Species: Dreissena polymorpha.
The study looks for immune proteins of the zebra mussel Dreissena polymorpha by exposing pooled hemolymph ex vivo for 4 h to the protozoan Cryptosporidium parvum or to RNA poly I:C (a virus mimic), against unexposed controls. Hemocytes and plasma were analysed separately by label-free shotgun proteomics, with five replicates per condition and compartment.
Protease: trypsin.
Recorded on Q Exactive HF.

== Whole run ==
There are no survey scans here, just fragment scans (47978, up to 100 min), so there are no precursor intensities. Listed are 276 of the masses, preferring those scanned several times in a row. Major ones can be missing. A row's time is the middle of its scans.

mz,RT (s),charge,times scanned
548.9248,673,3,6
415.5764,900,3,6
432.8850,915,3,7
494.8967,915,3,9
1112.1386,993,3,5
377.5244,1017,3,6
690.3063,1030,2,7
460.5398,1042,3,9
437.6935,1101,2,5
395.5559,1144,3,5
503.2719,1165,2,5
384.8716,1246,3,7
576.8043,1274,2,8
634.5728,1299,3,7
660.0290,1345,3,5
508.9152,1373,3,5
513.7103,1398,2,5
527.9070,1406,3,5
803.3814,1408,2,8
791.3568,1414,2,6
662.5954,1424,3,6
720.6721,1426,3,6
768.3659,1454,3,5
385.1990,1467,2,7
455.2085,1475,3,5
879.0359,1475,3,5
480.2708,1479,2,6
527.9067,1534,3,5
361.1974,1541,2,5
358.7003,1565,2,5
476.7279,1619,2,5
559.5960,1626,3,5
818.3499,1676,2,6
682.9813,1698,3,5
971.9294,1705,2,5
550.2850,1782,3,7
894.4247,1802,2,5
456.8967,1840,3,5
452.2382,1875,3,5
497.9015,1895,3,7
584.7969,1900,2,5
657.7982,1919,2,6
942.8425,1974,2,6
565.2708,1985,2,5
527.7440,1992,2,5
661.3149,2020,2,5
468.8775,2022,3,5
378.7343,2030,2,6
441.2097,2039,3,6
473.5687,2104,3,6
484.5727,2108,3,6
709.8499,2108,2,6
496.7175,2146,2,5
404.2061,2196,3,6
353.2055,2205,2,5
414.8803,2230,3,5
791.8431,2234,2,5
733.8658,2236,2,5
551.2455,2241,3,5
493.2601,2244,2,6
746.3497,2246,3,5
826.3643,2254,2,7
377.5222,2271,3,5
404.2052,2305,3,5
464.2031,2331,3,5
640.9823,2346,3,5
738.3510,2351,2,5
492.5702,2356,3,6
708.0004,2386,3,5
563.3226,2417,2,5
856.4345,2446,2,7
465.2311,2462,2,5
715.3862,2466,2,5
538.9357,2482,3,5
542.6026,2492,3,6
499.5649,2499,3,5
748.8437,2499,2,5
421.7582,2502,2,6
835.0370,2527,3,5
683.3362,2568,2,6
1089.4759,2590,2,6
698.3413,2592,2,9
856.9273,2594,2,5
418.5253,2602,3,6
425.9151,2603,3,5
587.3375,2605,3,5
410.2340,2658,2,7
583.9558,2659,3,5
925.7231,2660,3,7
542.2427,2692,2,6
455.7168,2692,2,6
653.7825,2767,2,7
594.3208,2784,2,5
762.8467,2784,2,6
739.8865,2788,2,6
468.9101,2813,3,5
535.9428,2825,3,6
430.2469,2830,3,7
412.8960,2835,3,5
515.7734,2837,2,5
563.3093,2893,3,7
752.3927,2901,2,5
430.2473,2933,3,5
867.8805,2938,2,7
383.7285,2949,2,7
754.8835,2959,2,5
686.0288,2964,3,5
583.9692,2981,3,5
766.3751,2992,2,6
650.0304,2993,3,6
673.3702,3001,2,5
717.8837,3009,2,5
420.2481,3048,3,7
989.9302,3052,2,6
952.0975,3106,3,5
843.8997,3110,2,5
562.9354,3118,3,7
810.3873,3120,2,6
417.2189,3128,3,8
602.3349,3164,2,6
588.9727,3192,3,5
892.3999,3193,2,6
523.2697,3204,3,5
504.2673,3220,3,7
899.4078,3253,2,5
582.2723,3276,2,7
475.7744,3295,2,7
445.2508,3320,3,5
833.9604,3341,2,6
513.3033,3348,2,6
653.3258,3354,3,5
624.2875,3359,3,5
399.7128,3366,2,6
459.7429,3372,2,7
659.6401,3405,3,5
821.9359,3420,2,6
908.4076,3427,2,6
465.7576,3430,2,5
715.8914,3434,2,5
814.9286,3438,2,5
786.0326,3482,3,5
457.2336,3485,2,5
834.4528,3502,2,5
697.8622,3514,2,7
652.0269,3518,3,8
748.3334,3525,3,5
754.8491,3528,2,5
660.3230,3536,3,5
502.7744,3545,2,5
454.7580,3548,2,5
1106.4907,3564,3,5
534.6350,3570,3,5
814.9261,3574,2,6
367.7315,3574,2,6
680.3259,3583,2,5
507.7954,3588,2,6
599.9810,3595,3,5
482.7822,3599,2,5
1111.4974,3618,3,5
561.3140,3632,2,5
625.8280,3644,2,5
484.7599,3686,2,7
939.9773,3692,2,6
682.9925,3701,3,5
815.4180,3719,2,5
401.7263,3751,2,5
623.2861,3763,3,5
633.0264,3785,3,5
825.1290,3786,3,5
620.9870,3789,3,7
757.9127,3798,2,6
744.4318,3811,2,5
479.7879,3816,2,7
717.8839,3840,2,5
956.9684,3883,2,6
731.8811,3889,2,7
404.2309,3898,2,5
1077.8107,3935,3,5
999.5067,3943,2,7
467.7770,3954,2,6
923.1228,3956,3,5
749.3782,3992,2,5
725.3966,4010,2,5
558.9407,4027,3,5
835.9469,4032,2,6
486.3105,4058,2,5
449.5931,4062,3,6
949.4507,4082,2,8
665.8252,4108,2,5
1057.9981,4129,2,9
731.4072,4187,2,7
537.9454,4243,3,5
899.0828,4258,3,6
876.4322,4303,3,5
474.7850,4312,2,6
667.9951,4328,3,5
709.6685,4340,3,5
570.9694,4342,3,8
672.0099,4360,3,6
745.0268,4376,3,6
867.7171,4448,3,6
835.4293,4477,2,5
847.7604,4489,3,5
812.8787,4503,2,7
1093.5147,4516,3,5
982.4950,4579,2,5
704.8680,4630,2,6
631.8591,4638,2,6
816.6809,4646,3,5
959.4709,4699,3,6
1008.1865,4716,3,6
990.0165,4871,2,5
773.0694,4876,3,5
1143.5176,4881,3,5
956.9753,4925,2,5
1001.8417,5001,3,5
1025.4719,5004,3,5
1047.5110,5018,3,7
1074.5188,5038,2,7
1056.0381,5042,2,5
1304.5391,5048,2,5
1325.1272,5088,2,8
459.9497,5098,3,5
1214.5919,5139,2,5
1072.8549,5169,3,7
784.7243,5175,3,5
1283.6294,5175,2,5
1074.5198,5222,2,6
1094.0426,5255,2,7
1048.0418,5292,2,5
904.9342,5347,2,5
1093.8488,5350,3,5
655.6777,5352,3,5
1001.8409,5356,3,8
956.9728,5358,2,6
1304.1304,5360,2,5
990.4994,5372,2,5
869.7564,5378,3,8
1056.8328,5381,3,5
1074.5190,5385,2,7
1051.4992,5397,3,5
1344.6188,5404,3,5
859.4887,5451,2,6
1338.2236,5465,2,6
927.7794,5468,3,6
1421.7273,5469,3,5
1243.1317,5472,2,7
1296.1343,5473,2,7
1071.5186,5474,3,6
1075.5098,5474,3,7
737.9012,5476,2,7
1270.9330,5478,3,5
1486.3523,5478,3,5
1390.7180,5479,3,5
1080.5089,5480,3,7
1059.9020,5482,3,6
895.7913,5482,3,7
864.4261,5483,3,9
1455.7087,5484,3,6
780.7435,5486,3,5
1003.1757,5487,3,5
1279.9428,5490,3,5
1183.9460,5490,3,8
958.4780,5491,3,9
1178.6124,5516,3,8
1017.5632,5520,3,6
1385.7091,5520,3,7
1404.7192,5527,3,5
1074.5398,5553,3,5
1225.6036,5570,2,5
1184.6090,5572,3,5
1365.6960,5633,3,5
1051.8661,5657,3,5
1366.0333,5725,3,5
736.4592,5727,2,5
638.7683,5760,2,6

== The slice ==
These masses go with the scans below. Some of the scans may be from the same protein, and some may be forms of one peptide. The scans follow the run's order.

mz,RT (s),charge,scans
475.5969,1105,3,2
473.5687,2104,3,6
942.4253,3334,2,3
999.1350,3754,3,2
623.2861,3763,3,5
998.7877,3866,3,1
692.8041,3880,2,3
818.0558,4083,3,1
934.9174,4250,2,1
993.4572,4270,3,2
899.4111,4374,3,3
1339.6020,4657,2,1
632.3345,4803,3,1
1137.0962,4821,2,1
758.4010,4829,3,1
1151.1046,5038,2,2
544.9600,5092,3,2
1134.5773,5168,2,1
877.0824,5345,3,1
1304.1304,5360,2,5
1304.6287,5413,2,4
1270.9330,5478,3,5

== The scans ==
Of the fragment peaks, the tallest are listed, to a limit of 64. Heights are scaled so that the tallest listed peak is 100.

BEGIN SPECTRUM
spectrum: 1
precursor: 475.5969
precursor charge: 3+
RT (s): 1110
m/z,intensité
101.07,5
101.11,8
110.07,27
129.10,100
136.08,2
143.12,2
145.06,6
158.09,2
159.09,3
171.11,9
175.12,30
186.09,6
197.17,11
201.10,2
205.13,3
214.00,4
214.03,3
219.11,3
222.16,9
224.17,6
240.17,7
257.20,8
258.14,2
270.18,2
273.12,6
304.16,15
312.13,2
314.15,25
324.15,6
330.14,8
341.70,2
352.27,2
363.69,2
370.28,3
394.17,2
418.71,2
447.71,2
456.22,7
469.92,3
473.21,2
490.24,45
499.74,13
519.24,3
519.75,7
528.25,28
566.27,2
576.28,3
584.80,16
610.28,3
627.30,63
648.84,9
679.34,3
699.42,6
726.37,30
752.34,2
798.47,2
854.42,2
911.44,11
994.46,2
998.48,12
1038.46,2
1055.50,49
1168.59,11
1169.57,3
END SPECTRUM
Top candidate: KKIGSGQVHWER [99%]
Peak labels: {"129.10": "b2^2+", "627.30": "y4", "1055.50": "y9", "490.24": "y3", "175.12": "y1", "726.37": "y5", "528.25": "y9^2+", "110.07": "H immonium", "314.15": "y4^2+", "584.80": "y10^2+", "304.16": "y2", "499.74": "y8^2+", "998.48": "y8", "911.44": "y7", "1168.59": "y10", "171.11": "internal IG", "648.84": "y11^2+", "330.14": "internal GSGQ", "101.11": "a1", "257.20": "b2", "456.22": "y7^2+", "240.17": "b2-17", "519.75": "y9-17^2+", "186.09": "internal GQ", "699.42": "b7", "324.15": "internal HW", "145.06": "internal GS", "273.12": "internal SGQ", "101.07": "Q immonium", "370.28": "b3", "576.28": "y10-17^2+", "469.92": "p-17^3+", "159.09": "W immonium", "610.28": "y4-17", "519.24": "y9-18^2+", "1038.46": "y9-17", "473.21": "y3-17", "854.42": "y6", "418.71": "y6-18^2+", "258.14": "internal IGS", "143.12": "internal IG-28", "363.69": "y5^2+", "447.71": "y7-17^2+", "341.70": "b7-17^2+", "158.09": "y1-17", "798.47": "b8", "352.27": "b3-18"}

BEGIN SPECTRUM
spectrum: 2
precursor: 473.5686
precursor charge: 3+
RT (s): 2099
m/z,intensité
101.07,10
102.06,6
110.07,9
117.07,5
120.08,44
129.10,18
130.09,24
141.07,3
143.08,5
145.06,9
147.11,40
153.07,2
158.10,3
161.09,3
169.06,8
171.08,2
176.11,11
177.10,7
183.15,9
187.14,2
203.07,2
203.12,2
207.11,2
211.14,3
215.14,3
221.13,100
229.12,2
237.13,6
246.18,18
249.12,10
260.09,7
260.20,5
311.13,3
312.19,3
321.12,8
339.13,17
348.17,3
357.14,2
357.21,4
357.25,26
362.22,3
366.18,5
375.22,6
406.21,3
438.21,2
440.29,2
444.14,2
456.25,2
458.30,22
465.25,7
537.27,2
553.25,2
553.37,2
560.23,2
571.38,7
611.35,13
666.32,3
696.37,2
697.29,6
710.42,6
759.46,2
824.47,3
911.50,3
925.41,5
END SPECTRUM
Top candidate: TFSGDSNVHVEVK [99%]
Peak labels: {"221.13": "a2", "120.08": "F immonium", "147.11": "y1", "130.09": "y1-17", "129.10": "y1-18", "246.18": "y2", "611.35": "y5", "249.12": "b2", "110.07": "H immonium", "145.06": "internal SG", "260.09": "internal SGD", "465.25": "internal VHVE", "375.22": "y3", "102.06": "E immonium", "237.13": "internal VH", "710.42": "y6", "117.07": "internal SG-28", "366.18": "internal HVE", "357.21": "y3-18", "911.50": "y8", "824.47": "y7", "348.17": "internal HVE-18", "456.25": "y8^2+", "229.12": "internal VE", "438.21": "internal SNVH", "203.07": "internal DS"}

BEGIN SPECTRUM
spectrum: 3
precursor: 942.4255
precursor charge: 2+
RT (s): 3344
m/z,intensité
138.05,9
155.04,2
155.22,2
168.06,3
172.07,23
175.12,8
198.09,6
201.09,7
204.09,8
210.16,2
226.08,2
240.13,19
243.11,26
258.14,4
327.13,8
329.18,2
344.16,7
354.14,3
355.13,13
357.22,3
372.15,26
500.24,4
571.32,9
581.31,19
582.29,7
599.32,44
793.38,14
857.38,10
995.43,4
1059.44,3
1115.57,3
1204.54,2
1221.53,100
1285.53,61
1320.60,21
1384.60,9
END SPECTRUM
Top candidate: GNAEKVPESDM[+15.9949]WWYR [99%]
Peak labels: {"1221.53": "y9-64", "1285.53": "y9", "599.32": "b6", "243.11": "b3", "372.15": "b4", "172.07": "b2", "1320.60": "y10-64", "240.13": "internal EK-18", "581.31": "b6-18", "793.38": "y5-64", "355.13": "b4-17", "857.38": "y5", "571.32": "a6", "1384.60": "y10", "175.12": "y1", "344.16": "a4", "201.09": "internal AE", "582.29": "b6-17", "500.24": "b5", "995.43": "y7-64", "258.14": "internal EK", "354.14": "b4-18", "1059.44": "y7", "329.18": "internal AEK", "226.08": "b3-17", "155.04": "b2-17"}

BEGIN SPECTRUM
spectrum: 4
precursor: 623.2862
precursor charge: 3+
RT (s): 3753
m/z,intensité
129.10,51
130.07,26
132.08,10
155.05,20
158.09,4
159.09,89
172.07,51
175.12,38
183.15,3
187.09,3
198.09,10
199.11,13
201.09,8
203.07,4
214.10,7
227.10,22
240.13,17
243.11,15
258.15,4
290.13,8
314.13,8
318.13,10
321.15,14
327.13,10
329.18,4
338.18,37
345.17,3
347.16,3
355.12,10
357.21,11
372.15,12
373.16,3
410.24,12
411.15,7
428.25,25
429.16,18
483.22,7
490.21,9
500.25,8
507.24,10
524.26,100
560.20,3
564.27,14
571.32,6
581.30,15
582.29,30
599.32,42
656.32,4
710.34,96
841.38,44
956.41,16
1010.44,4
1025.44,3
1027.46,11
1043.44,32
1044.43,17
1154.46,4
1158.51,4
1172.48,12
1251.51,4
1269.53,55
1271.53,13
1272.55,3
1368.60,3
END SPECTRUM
Relative to scan 3, this peptide measures about 16.00 Da lighter. Recurring here: that scan's b2, b3, b4, b5, b6 and y1. Moved by the same mass: that scan's y5 to 841.38, y7 to 1043.44, y9 to 1269.53, y10 to 1368.60.
Top candidate: GNAEKVPESDMWWYR [99%]
Peak labels: {"524.26": "y3", "710.34": "y4", "159.09": "W immonium", "1269.53": "y9", "172.07": "b2", "841.38": "y5", "599.32": "b6", "175.12": "y1", "338.18": "y2", "1043.44": "y7", "582.29": "b6-17", "428.25": "internal AEKV", "227.10": "internal PE", "155.05": "b2-17", "429.16": "internal PESD", "240.13": "internal EK-18", "956.41": "y6", "581.30": "b6-18", "243.11": "b3", "321.15": "y2-17", "199.11": "internal PE-28", "372.15": "b4", "1172.48": "y8", "1027.46": "b10", "357.21": "internal EKV", "318.13": "internal MW", "355.12": "b4-17", "507.24": "y3-17", "314.13": "internal PES", "500.25": "b5", "290.13": "internal MW-28", "201.09": "internal AE", "483.22": "b5-17", "571.32": "a6", "1010.44": "b10-17", "158.09": "y1-17", "258.15": "internal EK", "203.07": "internal SD", "329.18": "internal AEK", "1158.51": "b11", "1025.44": "y7-18", "345.17": "internal WW-28", "560.20": "internal PESDM", "347.16": "y4-17^2+", "1368.60": "y10", "373.16": "internal WW"}

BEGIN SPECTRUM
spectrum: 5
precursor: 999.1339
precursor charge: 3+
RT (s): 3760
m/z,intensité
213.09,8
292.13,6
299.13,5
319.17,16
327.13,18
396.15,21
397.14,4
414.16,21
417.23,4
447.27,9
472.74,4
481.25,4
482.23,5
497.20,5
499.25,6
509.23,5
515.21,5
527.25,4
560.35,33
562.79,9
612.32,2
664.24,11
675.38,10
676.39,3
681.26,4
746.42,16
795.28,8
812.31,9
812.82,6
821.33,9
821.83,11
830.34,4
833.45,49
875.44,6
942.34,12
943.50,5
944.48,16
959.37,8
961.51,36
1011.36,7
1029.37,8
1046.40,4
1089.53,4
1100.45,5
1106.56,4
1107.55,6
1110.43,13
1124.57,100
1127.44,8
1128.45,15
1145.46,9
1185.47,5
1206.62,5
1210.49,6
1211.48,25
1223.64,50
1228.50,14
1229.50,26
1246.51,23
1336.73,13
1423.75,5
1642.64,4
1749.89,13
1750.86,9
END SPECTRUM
Top candidate: QDGGGEHMFSVTPDNSLVYQSADLKGSR [99%]
Peak labels: {"1124.57": "y10", "1223.64": "y11", "833.45": "y8", "961.51": "y9", "560.35": "y5", "1229.50": "b12-17", "1246.51": "b12", "414.16": "internal PDNS", "327.13": "internal PDN", "319.17": "y3", "746.42": "y7", "944.48": "y9-17", "1128.45": "b11-17", "1228.50": "b12-18", "1749.89": "y16", "1336.73": "y12", "942.34": "b9-17", "664.24": "b7-17", "821.83": "b16-17^2+", "675.38": "y6", "447.27": "y4", "1145.46": "b11", "562.79": "y10^2+", "812.31": "b8", "821.33": "b16-18^2+", "1029.37": "b10-17", "959.37": "b9", "795.28": "b8-17", "213.09": "internal PD", "875.44": "y16^2+", "1107.55": "y10-17", "292.13": "internal YQ", "1423.75": "y13", "943.50": "y9-18", "1206.62": "y11-17", "527.25": "internal PDNSL", "1106.56": "y10-18", "397.14": "b5-18", "417.23": "y8^2+", "830.34": "b16^2+", "1642.64": "b16-17", "481.25": "y9^2+", "1046.40": "b10", "681.26": "b7", "472.74": "y9-17^2+", "612.32": "y11^2+"}

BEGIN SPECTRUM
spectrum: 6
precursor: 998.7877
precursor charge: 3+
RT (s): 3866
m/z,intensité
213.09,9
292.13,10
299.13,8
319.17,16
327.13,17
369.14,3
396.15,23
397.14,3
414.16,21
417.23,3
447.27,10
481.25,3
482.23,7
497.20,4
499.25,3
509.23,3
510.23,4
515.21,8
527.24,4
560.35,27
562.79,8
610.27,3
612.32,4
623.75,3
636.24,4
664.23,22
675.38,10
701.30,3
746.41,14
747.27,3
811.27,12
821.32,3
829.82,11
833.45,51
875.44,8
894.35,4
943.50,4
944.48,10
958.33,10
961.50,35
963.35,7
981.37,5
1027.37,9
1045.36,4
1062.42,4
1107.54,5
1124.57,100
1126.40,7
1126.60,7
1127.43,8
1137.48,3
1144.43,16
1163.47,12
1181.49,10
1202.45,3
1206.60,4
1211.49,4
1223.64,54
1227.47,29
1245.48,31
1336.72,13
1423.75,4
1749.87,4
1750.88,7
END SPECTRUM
Against scan 5, this peptide measures about 1.04 Da lighter. The peaks in common include that scan's y10, y10^2+, y11, y11^2+, y12, y13, y16 and y16^2+. Moved by the same mass: that scan's b8 to 811.27, b9 to 958.33, b10 to 1045.36, b11 to 1144.43, b12 to 1245.48.
Top candidate: [-17.0265]-QDGGGEHM[+15.9949]FSVTPDNSLVYQSADLKGSR [99%]
Peak labels: {"1124.57": "y10", "1223.64": "y11", "833.45": "y8", "961.50": "y9", "1245.48": "b12", "1227.47": "b12-18", "560.35": "y5", "664.23": "b7", "414.16": "internal PDNS", "327.13": "internal PDN", "1144.43": "b11", "319.17": "y3", "746.41": "y7", "1336.72": "y12", "811.27": "b8", "829.82": "b16^2+", "958.33": "b9", "447.27": "y4", "944.48": "y9-17", "1181.49": "b12-64", "292.13": "internal YQ", "675.38": "y6", "213.09": "internal PD", "1027.37": "b10-18", "562.79": "y10^2+", "875.44": "y16^2+", "1750.88": "y16 13C", "981.37": "b10-64", "1107.54": "y10-17", "1045.36": "b10", "1749.87": "y16", "527.24": "internal PDNSL", "636.24": "a7", "1206.60": "y11-17", "1423.75": "y13", "943.50": "y9-18", "612.32": "y11^2+", "481.25": "y9^2+", "417.23": "y8^2+", "747.27": "b8-64"}

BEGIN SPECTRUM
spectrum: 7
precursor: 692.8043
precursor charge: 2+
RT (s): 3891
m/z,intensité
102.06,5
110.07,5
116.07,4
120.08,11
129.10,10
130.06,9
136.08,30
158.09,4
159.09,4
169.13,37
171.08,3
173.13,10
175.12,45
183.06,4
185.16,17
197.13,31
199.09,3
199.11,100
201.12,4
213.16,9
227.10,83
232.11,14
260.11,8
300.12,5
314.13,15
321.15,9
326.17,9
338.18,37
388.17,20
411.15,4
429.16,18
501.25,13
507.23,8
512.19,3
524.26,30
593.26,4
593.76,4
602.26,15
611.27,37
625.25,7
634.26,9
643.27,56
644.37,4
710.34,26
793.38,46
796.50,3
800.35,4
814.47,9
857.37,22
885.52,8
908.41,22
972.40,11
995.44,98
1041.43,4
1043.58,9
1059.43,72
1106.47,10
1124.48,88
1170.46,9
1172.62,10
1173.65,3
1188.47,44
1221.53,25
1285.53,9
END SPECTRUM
Relative to scan 3, this peptide measures about 499.24 Da lighter. The peaks in common include that scan's y1, y5, y7 and y9.
Top candidate: VPESDM[+15.9949]WWYR [99%]
Peak labels: {"995.44": "y7-64", "1124.48": "y8-64", "1059.43": "y7", "643.27": "y9^2+", "793.38": "y5-64", "175.12": "y1", "1188.47": "y8", "169.13": "a2", "338.18": "y2", "611.27": "y9-64^2+", "197.13": "b2", "524.26": "y3", "136.08": "Y immonium", "710.34": "y4", "1221.53": "y9-64", "857.37": "y5", "429.16": "internal PESD", "314.13": "internal PES", "972.40": "y6", "1285.53": "y9", "1170.46": "y8-18", "326.17": "b3", "321.15": "y2-17", "634.26": "y9-18^2+", "507.23": "y3-17", "102.06": "E immonium", "158.09": "y1-17", "159.09": "W immonium"}

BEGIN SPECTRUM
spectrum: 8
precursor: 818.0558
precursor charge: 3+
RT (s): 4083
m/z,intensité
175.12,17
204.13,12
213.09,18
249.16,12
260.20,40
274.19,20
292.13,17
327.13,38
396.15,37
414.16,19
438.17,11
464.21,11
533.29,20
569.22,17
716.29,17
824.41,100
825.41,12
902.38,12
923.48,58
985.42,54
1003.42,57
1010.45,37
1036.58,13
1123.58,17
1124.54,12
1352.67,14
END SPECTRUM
Top candidate: GGGEHMFSVTPDNSLVYQSADLK [99%]
Peak labels: {"824.41": "y7", "923.48": "y8", "1003.42": "b10", "985.42": "b10-18", "260.20": "y2", "327.13": "internal PDN", "533.29": "y5", "414.16": "internal PDNS", "213.09": "internal PD", "716.29": "b7", "569.22": "b6", "292.13": "internal YQ", "1123.58": "y10", "1352.67": "y12", "1036.58": "y9", "902.38": "b9", "825.41": "y15^2+", "438.17": "b5"}

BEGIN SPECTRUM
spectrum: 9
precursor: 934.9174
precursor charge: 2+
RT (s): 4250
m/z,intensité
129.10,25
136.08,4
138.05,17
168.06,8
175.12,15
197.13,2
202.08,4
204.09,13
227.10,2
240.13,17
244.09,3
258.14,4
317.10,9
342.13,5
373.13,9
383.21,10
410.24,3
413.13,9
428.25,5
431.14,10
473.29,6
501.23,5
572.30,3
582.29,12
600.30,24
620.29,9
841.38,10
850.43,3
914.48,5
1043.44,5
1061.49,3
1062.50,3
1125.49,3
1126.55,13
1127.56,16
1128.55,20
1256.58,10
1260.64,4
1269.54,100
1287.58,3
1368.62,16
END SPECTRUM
Relative to scan 4, this peptide measures about 0.98 Da heavier. The peaks in common include that scan's y1, y5, y7, y9 and y10. Shifted by that mass: scan 4's b3 to 244.09, b4 to 373.13, b5 to 501.23, b6 to 600.30.
Top candidate: GN[+0.9840]AEKVPESDMWWYR [95%]
Peak labels: {"1269.54": "y9", "600.30": "b6", "240.13": "internal EK-18", "1368.62": "y10", "175.12": "y1", "582.29": "b6-18", "841.38": "y5", "373.13": "b4", "501.23": "b5", "1043.44": "y7", "428.25": "internal AEKV", "136.08": "Y immonium", "258.14": "internal EK", "244.09": "b3", "572.30": "a6", "197.13": "internal VP", "227.10": "internal PE"}

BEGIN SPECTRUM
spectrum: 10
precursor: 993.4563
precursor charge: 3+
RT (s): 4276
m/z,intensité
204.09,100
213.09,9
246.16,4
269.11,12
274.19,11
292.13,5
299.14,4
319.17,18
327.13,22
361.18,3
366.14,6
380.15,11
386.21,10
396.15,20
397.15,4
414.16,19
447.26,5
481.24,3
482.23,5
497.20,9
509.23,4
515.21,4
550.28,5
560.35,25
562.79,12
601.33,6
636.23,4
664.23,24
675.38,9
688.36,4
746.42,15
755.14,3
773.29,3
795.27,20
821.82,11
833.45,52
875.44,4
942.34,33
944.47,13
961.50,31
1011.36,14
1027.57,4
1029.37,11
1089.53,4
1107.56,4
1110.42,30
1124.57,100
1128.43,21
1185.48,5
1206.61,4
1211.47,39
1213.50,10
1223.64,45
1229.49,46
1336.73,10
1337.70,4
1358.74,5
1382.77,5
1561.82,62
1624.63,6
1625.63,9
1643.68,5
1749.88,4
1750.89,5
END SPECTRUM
Compared with scan 6, this peptide measures about 15.99 Da lighter. The peaks in common include scan 6's y8, y9, y10, y10^2+, y11, y12, y16 and y16^2+. Moved by the same mass, divided by the ion's charge: scan 6's b8 to 795.27, b9 to 942.34, b10 to 1029.37, b12 to 1229.49, b16^2+ to 821.82.
Top candidate: [-17.0265]-QDGGGEHMFSVTPDNSLVYQSADLKGSR [99%]
Peak labels: {"1124.57": "y10", "833.45": "y8", "1229.49": "b12", "1223.64": "y11", "1211.47": "b12-18", "942.34": "b9", "961.50": "y9", "1110.42": "b11-18", "560.35": "y5", "664.23": "b7", "327.13": "internal PDN", "795.27": "b8", "414.16": "internal PDNS", "319.17": "y3", "746.42": "y7", "1011.36": "b10-18", "944.47": "y9-17", "269.11": "internal HM", "562.79": "y10^2+", "821.82": "b16^2+", "1029.37": "b10", "1336.73": "y12", "675.38": "y6", "1625.63": "b16-17", "213.09": "internal PD", "1624.63": "b16-18", "1750.89": "y16 13C", "447.26": "y4", "292.13": "internal YQ", "1206.61": "y11-17", "875.44": "y16^2+", "1749.88": "y16"}

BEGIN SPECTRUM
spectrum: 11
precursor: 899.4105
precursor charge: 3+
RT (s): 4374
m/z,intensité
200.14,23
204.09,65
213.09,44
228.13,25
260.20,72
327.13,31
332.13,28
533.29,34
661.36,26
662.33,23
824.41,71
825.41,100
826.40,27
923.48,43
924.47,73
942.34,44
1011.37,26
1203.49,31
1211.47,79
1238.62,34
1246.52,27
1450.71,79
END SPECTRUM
Relative to scan 8, this peptide measures about 244.06 Da heavier. The peaks in common include that scan's y2, y5, y7 and y8.
Top candidate: QDGGGEHMFSVTPDN[+0.9840]SLVYQSADLK [75%] / QDGGGEHMFSVTPDNSLVYQ[+0.9840]SADLK [15%]
Peak labels (first sequence): {"1450.71": "y13", "260.20": "y2", "824.41": "y7", "213.09": "internal PD", "942.34": "b9-17", "923.48": "y8", "1238.62": "y11", "533.29": "y5", "332.13": "b7-18^2+", "1246.52": "b12", "661.36": "y6"}

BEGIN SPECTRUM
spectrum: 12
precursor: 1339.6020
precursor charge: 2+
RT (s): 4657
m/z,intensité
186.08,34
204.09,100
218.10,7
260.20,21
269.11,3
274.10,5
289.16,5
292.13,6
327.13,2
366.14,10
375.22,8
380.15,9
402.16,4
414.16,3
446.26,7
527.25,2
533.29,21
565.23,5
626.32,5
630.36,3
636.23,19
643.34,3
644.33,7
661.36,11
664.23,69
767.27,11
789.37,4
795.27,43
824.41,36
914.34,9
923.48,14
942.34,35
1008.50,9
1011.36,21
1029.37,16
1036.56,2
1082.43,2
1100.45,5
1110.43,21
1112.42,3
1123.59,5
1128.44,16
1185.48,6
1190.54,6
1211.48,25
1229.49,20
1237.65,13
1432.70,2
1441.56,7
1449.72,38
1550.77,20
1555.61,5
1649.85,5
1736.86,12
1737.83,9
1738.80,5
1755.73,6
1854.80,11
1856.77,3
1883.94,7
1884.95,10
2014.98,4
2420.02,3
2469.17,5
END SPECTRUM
Compared with scan 10, the neutral mass is about 300.16 Da lighter. The peaks in common include that scan's b7, b8, b9, b10 and b12. Shifted by that mass: that scan's y5 to 260.20 (y2 here), y6 to 375.22 (y3 here), y7 to 446.26 (y4 here), y8 to 533.29 (y5 here), y9 to 661.36 (y6 here).
Top candidate: [-17.0265]-QDGGGEHMFSVTPDNSLVYQSADLK [99%]
Peak labels: {"664.23": "b7", "795.27": "b8", "1449.72": "y13", "824.41": "y7", "942.34": "b9", "1211.48": "b12-18", "1011.36": "b10-18", "1110.43": "b11-18", "533.29": "y5", "260.20": "y2", "1229.49": "b12", "1550.77": "y14", "636.23": "a7", "1029.37": "b10", "1128.44": "b11", "923.48": "y8", "1237.65": "y11", "1736.86": "y16", "767.27": "a8", "1854.80": "b18", "661.36": "y6", "1884.95": "y17 13C", "914.34": "a9", "375.22": "y3", "1441.56": "b14", "446.26": "y4", "1883.94": "y17", "644.33": "y6-17", "292.13": "internal YQ", "1755.73": "b17", "1123.59": "y10", "626.32": "internal PDNSLV", "1649.85": "y15", "1555.61": "b15", "274.10": "internal SAD", "2014.98": "y18", "402.16": "internal QSAD", "414.16": "internal PDNS", "643.34": "y6-18", "269.11": "internal HM", "1036.56": "y9", "1432.70": "y13-17", "327.13": "internal PDN", "527.25": "internal PDNSL"}

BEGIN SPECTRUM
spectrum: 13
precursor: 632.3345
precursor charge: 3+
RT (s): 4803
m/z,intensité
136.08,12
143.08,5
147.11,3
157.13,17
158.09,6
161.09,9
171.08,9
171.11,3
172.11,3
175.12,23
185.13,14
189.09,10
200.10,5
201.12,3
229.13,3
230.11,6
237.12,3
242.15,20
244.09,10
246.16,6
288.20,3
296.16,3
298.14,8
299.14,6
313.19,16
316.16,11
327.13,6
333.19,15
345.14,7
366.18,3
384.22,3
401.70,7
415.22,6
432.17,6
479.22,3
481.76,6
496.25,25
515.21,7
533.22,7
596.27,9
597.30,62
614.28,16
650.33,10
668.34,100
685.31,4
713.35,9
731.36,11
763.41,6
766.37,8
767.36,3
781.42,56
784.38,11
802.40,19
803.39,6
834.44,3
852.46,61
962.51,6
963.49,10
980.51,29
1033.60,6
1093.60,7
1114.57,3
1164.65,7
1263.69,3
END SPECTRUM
Top candidate: STQDTVVALQALSMFGAR [90%]
Peak labels: {"852.46": "y8", "781.42": "y15-17^2+", "980.51": "y9", "175.12": "y1", "242.15": "internal LQ", "802.40": "b8", "157.13": "internal AL-28", "313.19": "internal ALQ", "614.28": "b6-18", "185.13": "internal AL", "784.38": "b8-18", "731.36": "b7", "963.49": "y9-17", "244.09": "internal QD", "189.09": "b2", "161.09": "a2", "171.08": "b2-18", "713.35": "b7-18", "1093.60": "y10", "515.21": "b5-18", "533.22": "b5", "345.14": "internal TQD", "158.09": "y1-17", "432.17": "b4", "230.11": "internal TQ", "246.16": "y2", "327.13": "internal TQD-18", "299.14": "b3-18", "415.22": "internal DTVV", "200.10": "internal QA", "384.22": "internal ALQA", "834.44": "y8-18", "229.13": "y2-17", "171.11": "internal VA", "201.12": "internal TV", "172.11": "internal QA-28", "1263.69": "y12", "1114.57": "b11"}

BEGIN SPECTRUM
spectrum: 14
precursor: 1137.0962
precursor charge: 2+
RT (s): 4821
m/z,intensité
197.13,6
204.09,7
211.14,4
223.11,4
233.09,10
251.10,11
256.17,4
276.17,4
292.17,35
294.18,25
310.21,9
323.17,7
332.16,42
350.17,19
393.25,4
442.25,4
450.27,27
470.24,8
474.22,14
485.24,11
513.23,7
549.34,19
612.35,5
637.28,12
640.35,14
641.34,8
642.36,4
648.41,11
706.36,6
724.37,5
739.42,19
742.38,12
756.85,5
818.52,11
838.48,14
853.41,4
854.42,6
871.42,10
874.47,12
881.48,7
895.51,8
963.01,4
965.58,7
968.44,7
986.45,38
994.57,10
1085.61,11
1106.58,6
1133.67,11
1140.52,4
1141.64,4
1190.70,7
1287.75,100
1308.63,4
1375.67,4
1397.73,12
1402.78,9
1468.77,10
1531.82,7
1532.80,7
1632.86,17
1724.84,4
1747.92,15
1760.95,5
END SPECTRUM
Top candidate: YSVYKTEDPGPAFGLVVGVFK [99%]
Peak labels: {"1287.75": "y13", "332.16": "b3-18", "986.45": "b8", "292.17": "internal YK", "450.27": "y4", "294.18": "y2", "350.17": "b3", "549.34": "y5", "1632.86": "y16", "474.22": "internal KTED", "742.38": "b6", "1133.67": "y11", "251.10": "b2", "648.41": "y6", "818.52": "y8", "485.24": "a4", "871.42": "b7", "233.09": "b2-18", "1402.78": "y14", "470.24": "internal PGPAF", "513.23": "b4", "1531.82": "y15", "1190.70": "y12", "965.58": "y9", "968.44": "b8-18", "323.17": "internal PGPA", "854.42": "b16-17^2+", "724.37": "b6-18", "1760.95": "y17", "756.85": "b14^2+", "1140.52": "b10", "223.11": "a2", "853.41": "b7-18", "1724.84": "b16", "276.17": "y2-18", "256.17": "internal VVG"}

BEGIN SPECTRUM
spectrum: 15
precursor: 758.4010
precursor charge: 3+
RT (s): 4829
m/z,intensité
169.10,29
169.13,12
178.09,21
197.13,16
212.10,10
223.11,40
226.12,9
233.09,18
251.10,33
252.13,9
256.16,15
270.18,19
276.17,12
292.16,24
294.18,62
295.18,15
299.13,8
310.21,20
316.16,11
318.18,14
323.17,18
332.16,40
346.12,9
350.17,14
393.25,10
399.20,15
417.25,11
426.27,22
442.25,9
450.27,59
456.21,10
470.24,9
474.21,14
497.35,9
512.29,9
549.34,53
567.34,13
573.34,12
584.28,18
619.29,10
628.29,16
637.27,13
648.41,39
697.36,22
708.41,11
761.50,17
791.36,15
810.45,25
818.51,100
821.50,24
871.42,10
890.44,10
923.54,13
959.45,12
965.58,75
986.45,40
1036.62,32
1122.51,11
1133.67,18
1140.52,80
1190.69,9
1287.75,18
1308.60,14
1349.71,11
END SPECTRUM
The same neutral mass as scan 14, at another charge and at about the same time. Recurring here: that scan's y4, y5, y6, y8, y9, y11, y12 and y13.
Top candidate: YSVYKTEDPGPAFGLVVGVFK [99%]
Peak labels: {"818.51": "y8", "1140.52": "b10", "965.58": "y9", "294.18": "y2", "450.27": "y4", "549.34": "y5", "223.11": "a2", "986.45": "b8", "332.16": "b3-18", "648.41": "y6", "251.10": "b2", "1036.62": "y10", "169.10": "internal PA", "292.16": "internal YK", "270.18": "internal GLV", "233.09": "b2-18", "1133.67": "y11", "1287.75": "y13", "323.17": "internal PGPA", "761.50": "y7", "197.13": "y3^2+", "256.16": "internal VVG", "350.17": "b3", "318.18": "internal FGL", "1308.60": "b12", "567.34": "y11^2+", "276.17": "y2-18", "1122.51": "b10-18", "417.25": "internal FGLV", "316.16": "internal PAF", "393.25": "y3", "871.42": "b7", "619.29": "b11^2+", "226.12": "internal GPA", "1190.69": "y12", "252.13": "internal PGP", "470.24": "internal PGPAF", "346.12": "internal TED"}

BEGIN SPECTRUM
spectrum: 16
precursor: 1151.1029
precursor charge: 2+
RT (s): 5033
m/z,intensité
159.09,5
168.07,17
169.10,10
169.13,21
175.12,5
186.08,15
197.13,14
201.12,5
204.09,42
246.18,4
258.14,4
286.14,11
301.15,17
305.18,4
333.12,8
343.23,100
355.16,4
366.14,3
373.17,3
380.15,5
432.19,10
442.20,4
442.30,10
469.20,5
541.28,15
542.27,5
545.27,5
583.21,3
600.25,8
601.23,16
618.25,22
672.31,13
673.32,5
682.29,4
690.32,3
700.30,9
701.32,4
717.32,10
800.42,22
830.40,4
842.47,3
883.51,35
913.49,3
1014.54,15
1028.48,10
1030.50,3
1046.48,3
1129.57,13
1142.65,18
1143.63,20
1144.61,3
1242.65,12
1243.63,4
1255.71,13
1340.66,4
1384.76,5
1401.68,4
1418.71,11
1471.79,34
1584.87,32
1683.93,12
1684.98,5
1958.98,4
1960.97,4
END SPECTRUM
Top candidate: DGISNMVISEIKMPTGWVPVK [99%]
Peak labels: {"343.23": "y3", "883.51": "y8", "1471.79": "y13", "1584.87": "y14", "618.25": "b6", "169.13": "internal VP-28", "1142.65": "y10", "601.23": "b6-17", "541.28": "internal PTGWV", "1014.54": "y9", "197.13": "internal VP", "1255.71": "y11", "1683.93": "y15", "1418.71": "b13", "286.14": "b3", "442.30": "y4", "717.32": "b7", "1028.48": "b10-18", "432.19": "internal SNMV", "700.30": "b7-17", "600.25": "b6-18", "333.12": "internal SNM", "469.20": "b5-18", "201.12": "internal IS", "1384.76": "y12", "159.09": "W immonium", "1958.98": "b18", "830.40": "b8", "258.14": "a3", "246.18": "y2", "1401.68": "b13-17", "355.16": "b4-18", "1046.48": "b10", "373.17": "b4", "842.47": "y15^2+"}

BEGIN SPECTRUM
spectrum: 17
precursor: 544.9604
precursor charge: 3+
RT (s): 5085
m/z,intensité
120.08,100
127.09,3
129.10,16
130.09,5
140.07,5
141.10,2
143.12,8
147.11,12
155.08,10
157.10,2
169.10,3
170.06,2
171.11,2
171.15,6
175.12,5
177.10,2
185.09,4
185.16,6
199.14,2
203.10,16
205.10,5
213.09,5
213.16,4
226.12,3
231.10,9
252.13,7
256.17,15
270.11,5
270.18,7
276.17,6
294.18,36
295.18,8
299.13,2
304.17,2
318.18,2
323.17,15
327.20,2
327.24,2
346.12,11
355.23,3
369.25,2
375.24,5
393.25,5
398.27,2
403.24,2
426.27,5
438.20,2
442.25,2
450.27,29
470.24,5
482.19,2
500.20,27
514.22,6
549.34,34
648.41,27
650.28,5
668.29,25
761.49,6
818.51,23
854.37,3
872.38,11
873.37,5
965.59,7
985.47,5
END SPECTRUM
Relative to scan 14, the neutral mass is about 640.32 Da lighter. The peaks in common include that scan's y2, y4, y5, y6, y8 and y9. Shifted by that mass: that scan's b7 to 231.10 (b2 here), b8 to 346.12 (b3 here), b10 to 500.20 (b5 here).
Top candidate: TEDPGPAFGLVVGVFK [99%]
Peak labels: {"120.08": "F immonium", "294.18": "y2", "549.34": "y5", "450.27": "y4", "648.41": "y6", "500.20": "b5", "668.29": "b7", "818.51": "y8", "129.10": "y1-18", "203.10": "a2", "256.17": "internal VVG", "323.17": "internal PGPA", "147.11": "y1", "346.12": "b3", "872.38": "b9", "155.08": "internal PG", "231.10": "b2", "143.12": "internal GL-28", "965.59": "y9", "270.18": "internal GLV", "252.13": "internal PGP", "276.17": "y2-18", "185.16": "internal LV-28", "761.49": "y7", "171.15": "internal VV-28", "470.24": "internal PGPAF", "130.09": "y1-17", "393.25": "y3", "985.47": "b10", "270.11": "internal DPG", "375.24": "y3-18", "205.10": "internal FG", "213.09": "b2-18", "650.28": "b7-18", "213.16": "internal LV", "169.10": "internal PA", "127.09": "internal PG-28", "355.23": "internal VVGV", "226.12": "internal GPA", "854.37": "b9-18", "141.10": "internal PA-28", "171.11": "internal GL", "403.24": "internal VGVF", "482.19": "b5-18", "369.25": "internal GLVV", "177.10": "internal FG-28", "199.14": "internal VV", "318.18": "internal FGL", "304.17": "internal GVF", "157.10": "internal VG"}

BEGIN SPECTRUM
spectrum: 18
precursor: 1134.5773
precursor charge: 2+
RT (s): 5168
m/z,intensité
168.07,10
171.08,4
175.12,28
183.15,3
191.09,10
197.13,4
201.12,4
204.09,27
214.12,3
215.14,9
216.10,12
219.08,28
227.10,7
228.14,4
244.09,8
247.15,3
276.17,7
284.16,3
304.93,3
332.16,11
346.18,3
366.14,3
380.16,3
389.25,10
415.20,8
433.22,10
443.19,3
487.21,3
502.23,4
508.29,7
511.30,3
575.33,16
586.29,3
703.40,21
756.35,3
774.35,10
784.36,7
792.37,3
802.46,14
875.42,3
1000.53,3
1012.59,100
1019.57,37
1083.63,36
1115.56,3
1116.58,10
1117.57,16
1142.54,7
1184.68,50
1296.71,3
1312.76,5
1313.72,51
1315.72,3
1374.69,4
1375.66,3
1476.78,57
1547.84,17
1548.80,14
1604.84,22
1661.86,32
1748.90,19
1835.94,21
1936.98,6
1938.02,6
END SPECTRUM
Top candidate: SMLTSSGGAYETAPIVQWLTR [99%]
Peak labels: {"1012.59": "y8", "1476.78": "y12", "1313.72": "y11", "1184.68": "y10", "1083.63": "y9", "1661.86": "y15", "219.08": "b2", "175.12": "y1", "1604.84": "y14", "1835.94": "y17", "1748.90": "y16", "1547.84": "y13", "575.33": "y4", "802.46": "y6", "332.16": "b3", "191.09": "a2", "433.22": "b4", "389.25": "y3", "774.35": "b9-18", "215.14": "internal LT", "415.20": "b4-18", "276.17": "y2", "1936.98": "y18", "197.13": "internal LT-18", "228.14": "internal VQ", "502.23": "b5-18", "792.37": "b9", "346.18": "internal MLT", "1296.71": "y11-17"}

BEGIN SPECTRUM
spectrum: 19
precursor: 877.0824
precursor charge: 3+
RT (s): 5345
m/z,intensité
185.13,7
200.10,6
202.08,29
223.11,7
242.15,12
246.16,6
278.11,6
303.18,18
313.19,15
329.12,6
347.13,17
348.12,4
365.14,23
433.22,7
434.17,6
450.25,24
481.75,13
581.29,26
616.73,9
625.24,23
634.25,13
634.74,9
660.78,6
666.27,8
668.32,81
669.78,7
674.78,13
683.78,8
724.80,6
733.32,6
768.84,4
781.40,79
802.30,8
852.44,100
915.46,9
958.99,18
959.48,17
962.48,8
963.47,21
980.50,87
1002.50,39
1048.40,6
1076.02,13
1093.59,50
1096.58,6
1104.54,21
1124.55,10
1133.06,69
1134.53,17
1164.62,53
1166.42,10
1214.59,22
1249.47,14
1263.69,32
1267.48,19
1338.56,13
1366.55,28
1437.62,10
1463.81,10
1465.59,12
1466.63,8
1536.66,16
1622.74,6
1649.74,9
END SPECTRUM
Compared with scan 13, the neutral mass is about 734.24 Da heavier. Shared peaks include that scan's y2, y8, y9, y10 and y12. Moved by the same mass: scan 13's b4 to 1166.42 (b11 here), b5 to 1267.48 (b12 here), b8 to 1536.66 (b15 here).
Top candidate: NSYGGFSSTQDTVVALQALSMFGAR plus a sodium ion in place of a proton (+21.982 Da), site not determined [90%]
Peak labels: {"852.44": "y8", "980.50": "y9", "668.32": "y6", "781.40": "y7", "1133.06": "y22^2+", "1164.62": "y11", "1093.59": "y10", "1002.50": "y19^2+", "1263.69": "y12", "202.08": "b2", "1366.55": "b13", "581.29": "y5", "450.25": "y4", "365.14": "b3", "1214.59": "y23^2+", "963.47": "y9-17", "1104.54": "y21^2+", "1267.48": "b12", "958.99": "y18^2+", "303.18": "y3", "347.13": "b3-18", "1536.66": "b15", "313.19": "internal ALQ", "1249.47": "b12-18", "1338.56": "a13", "1076.02": "y20^2+", "481.75": "y9-18^2+", "242.15": "internal LQ", "1463.81": "y14", "1124.55": "y22-17^2+", "1166.42": "b11", "1649.74": "b16", "915.46": "y17^2+", "962.48": "y9-18", "185.13": "internal AL", "433.22": "y4-17", "278.11": "internal YGG", "246.16": "y2", "200.10": "internal QA", "348.12": "b3-17"}

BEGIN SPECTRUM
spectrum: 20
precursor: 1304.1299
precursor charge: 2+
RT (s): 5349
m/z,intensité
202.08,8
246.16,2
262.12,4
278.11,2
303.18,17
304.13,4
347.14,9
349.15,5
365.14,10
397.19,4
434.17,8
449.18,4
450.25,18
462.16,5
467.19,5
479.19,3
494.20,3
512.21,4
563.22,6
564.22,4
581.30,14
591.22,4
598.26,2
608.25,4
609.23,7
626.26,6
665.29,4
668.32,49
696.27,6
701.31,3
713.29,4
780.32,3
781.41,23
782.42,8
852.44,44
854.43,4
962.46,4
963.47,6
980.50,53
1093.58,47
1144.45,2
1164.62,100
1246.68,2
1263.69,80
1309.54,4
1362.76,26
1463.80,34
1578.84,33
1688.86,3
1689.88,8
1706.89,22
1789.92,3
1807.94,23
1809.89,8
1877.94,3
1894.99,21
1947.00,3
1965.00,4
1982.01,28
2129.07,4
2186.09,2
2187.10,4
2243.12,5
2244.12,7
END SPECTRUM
Against scan 19, the neutral mass is about 21.98 Da lighter. Recurring here: that scan's y6, y7, y8, y9, y10, y11, y12 and y14. Moved by the same mass: that scan's b11 to 1144.45.
Top candidate: NSYGGFSSTQDTVVALQALSMFGAR [99%]
Peak labels: {"1164.62": "y11", "1263.69": "y12", "980.50": "y9", "668.32": "y6", "1093.58": "y10", "852.44": "y8", "1463.80": "y14", "1578.84": "y15", "1982.01": "y19", "1362.76": "y13", "1807.94": "y17", "781.41": "y7", "1706.89": "y16", "1894.99": "y18", "450.25": "y4", "303.18": "y3", "365.14": "b3", "347.14": "b3-18", "202.08": "b2", "1689.88": "y16-17", "2244.12": "y22 13C", "609.23": "b6-17", "963.47": "y9-17", "626.26": "b6", "696.27": "b7-17", "462.16": "b5-17", "349.15": "internal GGFS", "2243.12": "y22", "608.25": "b6-18", "1965.00": "y19-17", "713.29": "b7", "2129.07": "y20", "2187.10": "y21 13C", "262.12": "internal GGF", "479.19": "b5", "1877.94": "y18-17", "1789.92": "y17-18", "1688.86": "y16-18", "278.11": "internal YGG", "598.26": "a6", "246.16": "y2", "2186.09": "y21", "1144.45": "b11", "1246.68": "y12-17"}

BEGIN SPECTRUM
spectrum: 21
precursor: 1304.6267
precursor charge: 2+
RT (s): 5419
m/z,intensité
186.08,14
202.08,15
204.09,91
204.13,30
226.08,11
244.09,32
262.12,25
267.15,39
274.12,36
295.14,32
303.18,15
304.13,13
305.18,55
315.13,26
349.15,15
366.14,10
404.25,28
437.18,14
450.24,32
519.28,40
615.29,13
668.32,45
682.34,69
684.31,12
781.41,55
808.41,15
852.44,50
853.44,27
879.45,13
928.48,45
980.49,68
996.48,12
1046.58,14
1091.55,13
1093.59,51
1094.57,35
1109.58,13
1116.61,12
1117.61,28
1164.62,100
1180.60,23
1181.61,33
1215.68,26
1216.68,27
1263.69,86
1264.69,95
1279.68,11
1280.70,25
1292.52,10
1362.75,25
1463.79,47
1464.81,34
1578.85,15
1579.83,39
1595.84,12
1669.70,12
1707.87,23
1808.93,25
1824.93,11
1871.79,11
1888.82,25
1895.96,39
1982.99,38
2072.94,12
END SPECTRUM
Relative to scan 20, the neutral mass is about 0.99 Da heavier. Recurring here: scan 20's y8, y9, y10, y11, y12, y13, y14 and y15. Shifted by that mass: scan 20's y16 to 1707.87, y17 to 1808.93, y18 to 1895.96, y19 to 1982.99.
Top candidate: NSYGGFSSTQ[+0.9840]DTVVALQALSMFGAR [90%]
Peak labels: {"1164.62": "y11", "1264.69": "y12 13C", "1263.69": "y12", "980.49": "y9", "781.41": "y7", "1093.59": "y10", "852.44": "y8", "1463.79": "y14", "668.32": "y6", "1895.96": "y18", "1982.99": "y19", "450.24": "y4", "262.12": "internal GGF", "1808.93": "y17", "1362.75": "y13", "1707.87": "y16", "202.08": "b2", "349.15": "internal GGFS", "1578.85": "y15", "303.18": "y3"}

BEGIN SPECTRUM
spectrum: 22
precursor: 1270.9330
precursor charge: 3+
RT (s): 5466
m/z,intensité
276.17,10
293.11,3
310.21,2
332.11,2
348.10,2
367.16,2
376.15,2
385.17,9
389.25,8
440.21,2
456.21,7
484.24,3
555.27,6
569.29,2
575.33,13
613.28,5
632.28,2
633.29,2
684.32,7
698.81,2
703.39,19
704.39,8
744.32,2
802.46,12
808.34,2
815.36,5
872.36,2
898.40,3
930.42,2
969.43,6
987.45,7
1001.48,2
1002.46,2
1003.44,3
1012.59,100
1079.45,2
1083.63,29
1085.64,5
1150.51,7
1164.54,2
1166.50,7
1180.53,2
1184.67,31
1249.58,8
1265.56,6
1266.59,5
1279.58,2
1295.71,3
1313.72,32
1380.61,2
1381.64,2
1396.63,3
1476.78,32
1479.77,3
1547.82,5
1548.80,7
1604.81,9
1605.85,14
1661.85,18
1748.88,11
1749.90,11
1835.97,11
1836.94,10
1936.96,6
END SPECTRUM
Top candidate: APSAEVEMTAYVMM[+15.9949]SM[+15.9949]LTSSGGAYETAPIVQWLTR [40%] / APSAEVEMTAYVM[+15.9949]MSM[+15.9949]LTSSGGAYETAPIVQWLTR [30%] / APSAEVEMTAYVM[+15.9949]M[+15.9949]SMLTSSGGAYETAPIVQWLTR [25%]
Peak labels (first sequence): {"1012.59": "y8", "1313.72": "y11", "1476.78": "y12", "1184.67": "y10", "1083.63": "y9", "703.39": "y5", "1661.85": "y15", "575.33": "y4", "802.46": "y6", "1748.88": "y16", "276.17": "y2", "389.25": "y3", "1249.58": "b12", "1150.51": "b11", "684.32": "b7", "987.45": "b10", "456.21": "b5", "1936.96": "y18", "969.43": "b10-18", "555.27": "b6", "613.28": "internal PSAEVE", "1547.82": "y13", "815.36": "b8", "484.24": "internal PSAEV", "293.11": "internal YE", "1295.71": "y11-18", "898.40": "b9-18", "1380.61": "b13", "310.21": "internal PIV"}

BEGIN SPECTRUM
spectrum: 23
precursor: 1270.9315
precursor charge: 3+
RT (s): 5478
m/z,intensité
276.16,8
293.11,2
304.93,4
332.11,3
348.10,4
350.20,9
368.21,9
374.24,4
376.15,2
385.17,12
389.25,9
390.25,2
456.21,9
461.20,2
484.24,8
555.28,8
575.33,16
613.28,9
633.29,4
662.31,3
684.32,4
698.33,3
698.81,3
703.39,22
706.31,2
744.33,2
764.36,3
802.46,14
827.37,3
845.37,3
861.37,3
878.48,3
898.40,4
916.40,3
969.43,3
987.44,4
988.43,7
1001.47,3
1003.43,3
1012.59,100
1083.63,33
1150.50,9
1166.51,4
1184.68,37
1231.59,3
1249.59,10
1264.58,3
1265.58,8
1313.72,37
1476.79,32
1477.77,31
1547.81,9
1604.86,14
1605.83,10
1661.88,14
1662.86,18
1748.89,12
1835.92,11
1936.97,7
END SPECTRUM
Top candidate: APSAEVEMTAYVM[+15.9949]MSM[+15.9949]LTSSGGAYETAPIVQWLTR [45%] / APSAEVEMTAYVM[+15.9949]M[+15.9949]SMLTSSGGAYETAPIVQWLTR [40%] / APSAEVEMTAYVMM[+15.9949]SM[+15.9949]LTSSGGAYETAPIVQWLTR [10%]
Peak labels (first sequence): {"1012.59": "y8", "1313.72": "y11", "1184.68": "y10", "1083.63": "y9", "1476.79": "y12", "703.39": "y5", "575.33": "y4", "1661.88": "y15", "1604.86": "y14", "802.46": "y6", "1748.89": "y16", "385.17": "internal PSAE", "1835.92": "y17", "1249.59": "b12", "1547.81": "y13", "389.25": "y3", "1150.50": "b11", "613.28": "internal PSAEVE", "456.21": "b5", "276.16": "y2", "484.24": "internal PSAEV", "555.28": "b6", "1936.97": "y18", "684.32": "b7", "898.40": "b9-18", "987.44": "b10", "916.40": "b9", "969.43": "b10-18", "293.11": "internal YE"}

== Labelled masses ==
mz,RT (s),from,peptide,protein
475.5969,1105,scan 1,KKIGSGQVHWER,Alpha-2-macroglobulin (A0A9D4K7I7)
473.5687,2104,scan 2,TFSGDSNVHVEVK,Alpha-2-macroglobulin (A0A9D4K7I7)
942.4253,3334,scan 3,GNAEKVPESDM[+15.9949]WWYR,Alpha-2-macroglobulin (A0A9D4K7I7)
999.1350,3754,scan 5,QDGGGEHMFSVTPDNSLVYQSADLKGSR,Alpha-2-macroglobulin (A0A9D4K7I7)
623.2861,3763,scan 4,GNAEKVPESDMWWYR,Alpha-2-macroglobulin (A0A9D4K7I7)
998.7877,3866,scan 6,[-17.0265]-QDGGGEHM[+15.9949]FSVTPDNSLVYQSADLKGSR,Alpha-2-macroglobulin (A0A9D4K7I7)
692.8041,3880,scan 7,VPESDM[+15.9949]WWYR,Alpha-2-macroglobulin (A0A9D4K7I7)
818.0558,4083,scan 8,GGGEHMFSVTPDNSLVYQSADLK,Alpha-2-macroglobulin (A0A9D4K7I7)
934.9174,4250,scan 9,GN[+0.9840]AEKVPESDMWWYR,Alpha-2-macroglobulin (A0A9D4K7I7)
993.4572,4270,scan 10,[-17.0265]-QDGGGEHMFSVTPDNSLVYQSADLKGSR,Alpha-2-macroglobulin (A0A9D4K7I7)
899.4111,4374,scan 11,QDGGGEHMFSVTPDN[+0.9840]SLVYQSADLK (site uncertain),Alpha-2-macroglobulin (A0A9D4K7I7)
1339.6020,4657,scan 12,[-17.0265]-QDGGGEHMFSVTPDNSLVYQSADLK,Alpha-2-macroglobulin (A0A9D4K7I7)
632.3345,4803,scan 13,STQDTVVALQALSMFGAR,Alpha-2-macroglobulin (A0A9D4K7I7)
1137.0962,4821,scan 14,YSVYKTEDPGPAFGLVVGVFK,Alpha-2-macroglobulin (A0A9D4K7I7)
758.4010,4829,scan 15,YSVYKTEDPGPAFGLVVGVFK,Alpha-2-macroglobulin (A0A9D4K7I7)
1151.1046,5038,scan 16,DGISNMVISEIKMPTGWVPVK,Alpha-2-macroglobulin (A0A9D4K7I7)
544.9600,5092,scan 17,TEDPGPAFGLVVGVFK,Alpha-2-macroglobulin (A0A9D4K7I7)
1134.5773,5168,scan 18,SMLTSSGGAYETAPIVQWLTR,Alpha-2-macroglobulin (A0A9D4K7I7)
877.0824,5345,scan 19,NSYGGFSSTQDTVVALQALSMFGAR with a sodium ion in place of a proton (+21.982 Da) (unlocalised),Alpha-2-macroglobulin (A0A9D4K7I7)
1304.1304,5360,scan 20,NSYGGFSSTQDTVVALQALSMFGAR,Alpha-2-macroglobulin (A0A9D4K7I7)
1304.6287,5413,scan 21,NSYGGFSSTQ[+0.9840]DTVVALQALSMFGAR,Alpha-2-macroglobulin (A0A9D4K7I7)
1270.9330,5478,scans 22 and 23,APSAEVEMTAYVM[+15.9949]MSM[+15.9949]LTSSGGAYETAPIVQWLTR (site uncertain),Alpha-2-macroglobulin (A0A9D4K7I7)

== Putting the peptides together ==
- Scans 1, 2, 3, 4, 5, 6, 7, 8, 9, 10, 11, 12, 13, 14, 15, 16, 17, 18, 19, 20, 21, 22 and 23: 14 peptides of Alpha-2-macroglobulin (DPMN_107739, A0A9D4K7I7). These scans cover residues 1318-1379, 1382-1447, 1467-1487 and 1509-1529 of its 1786 residues.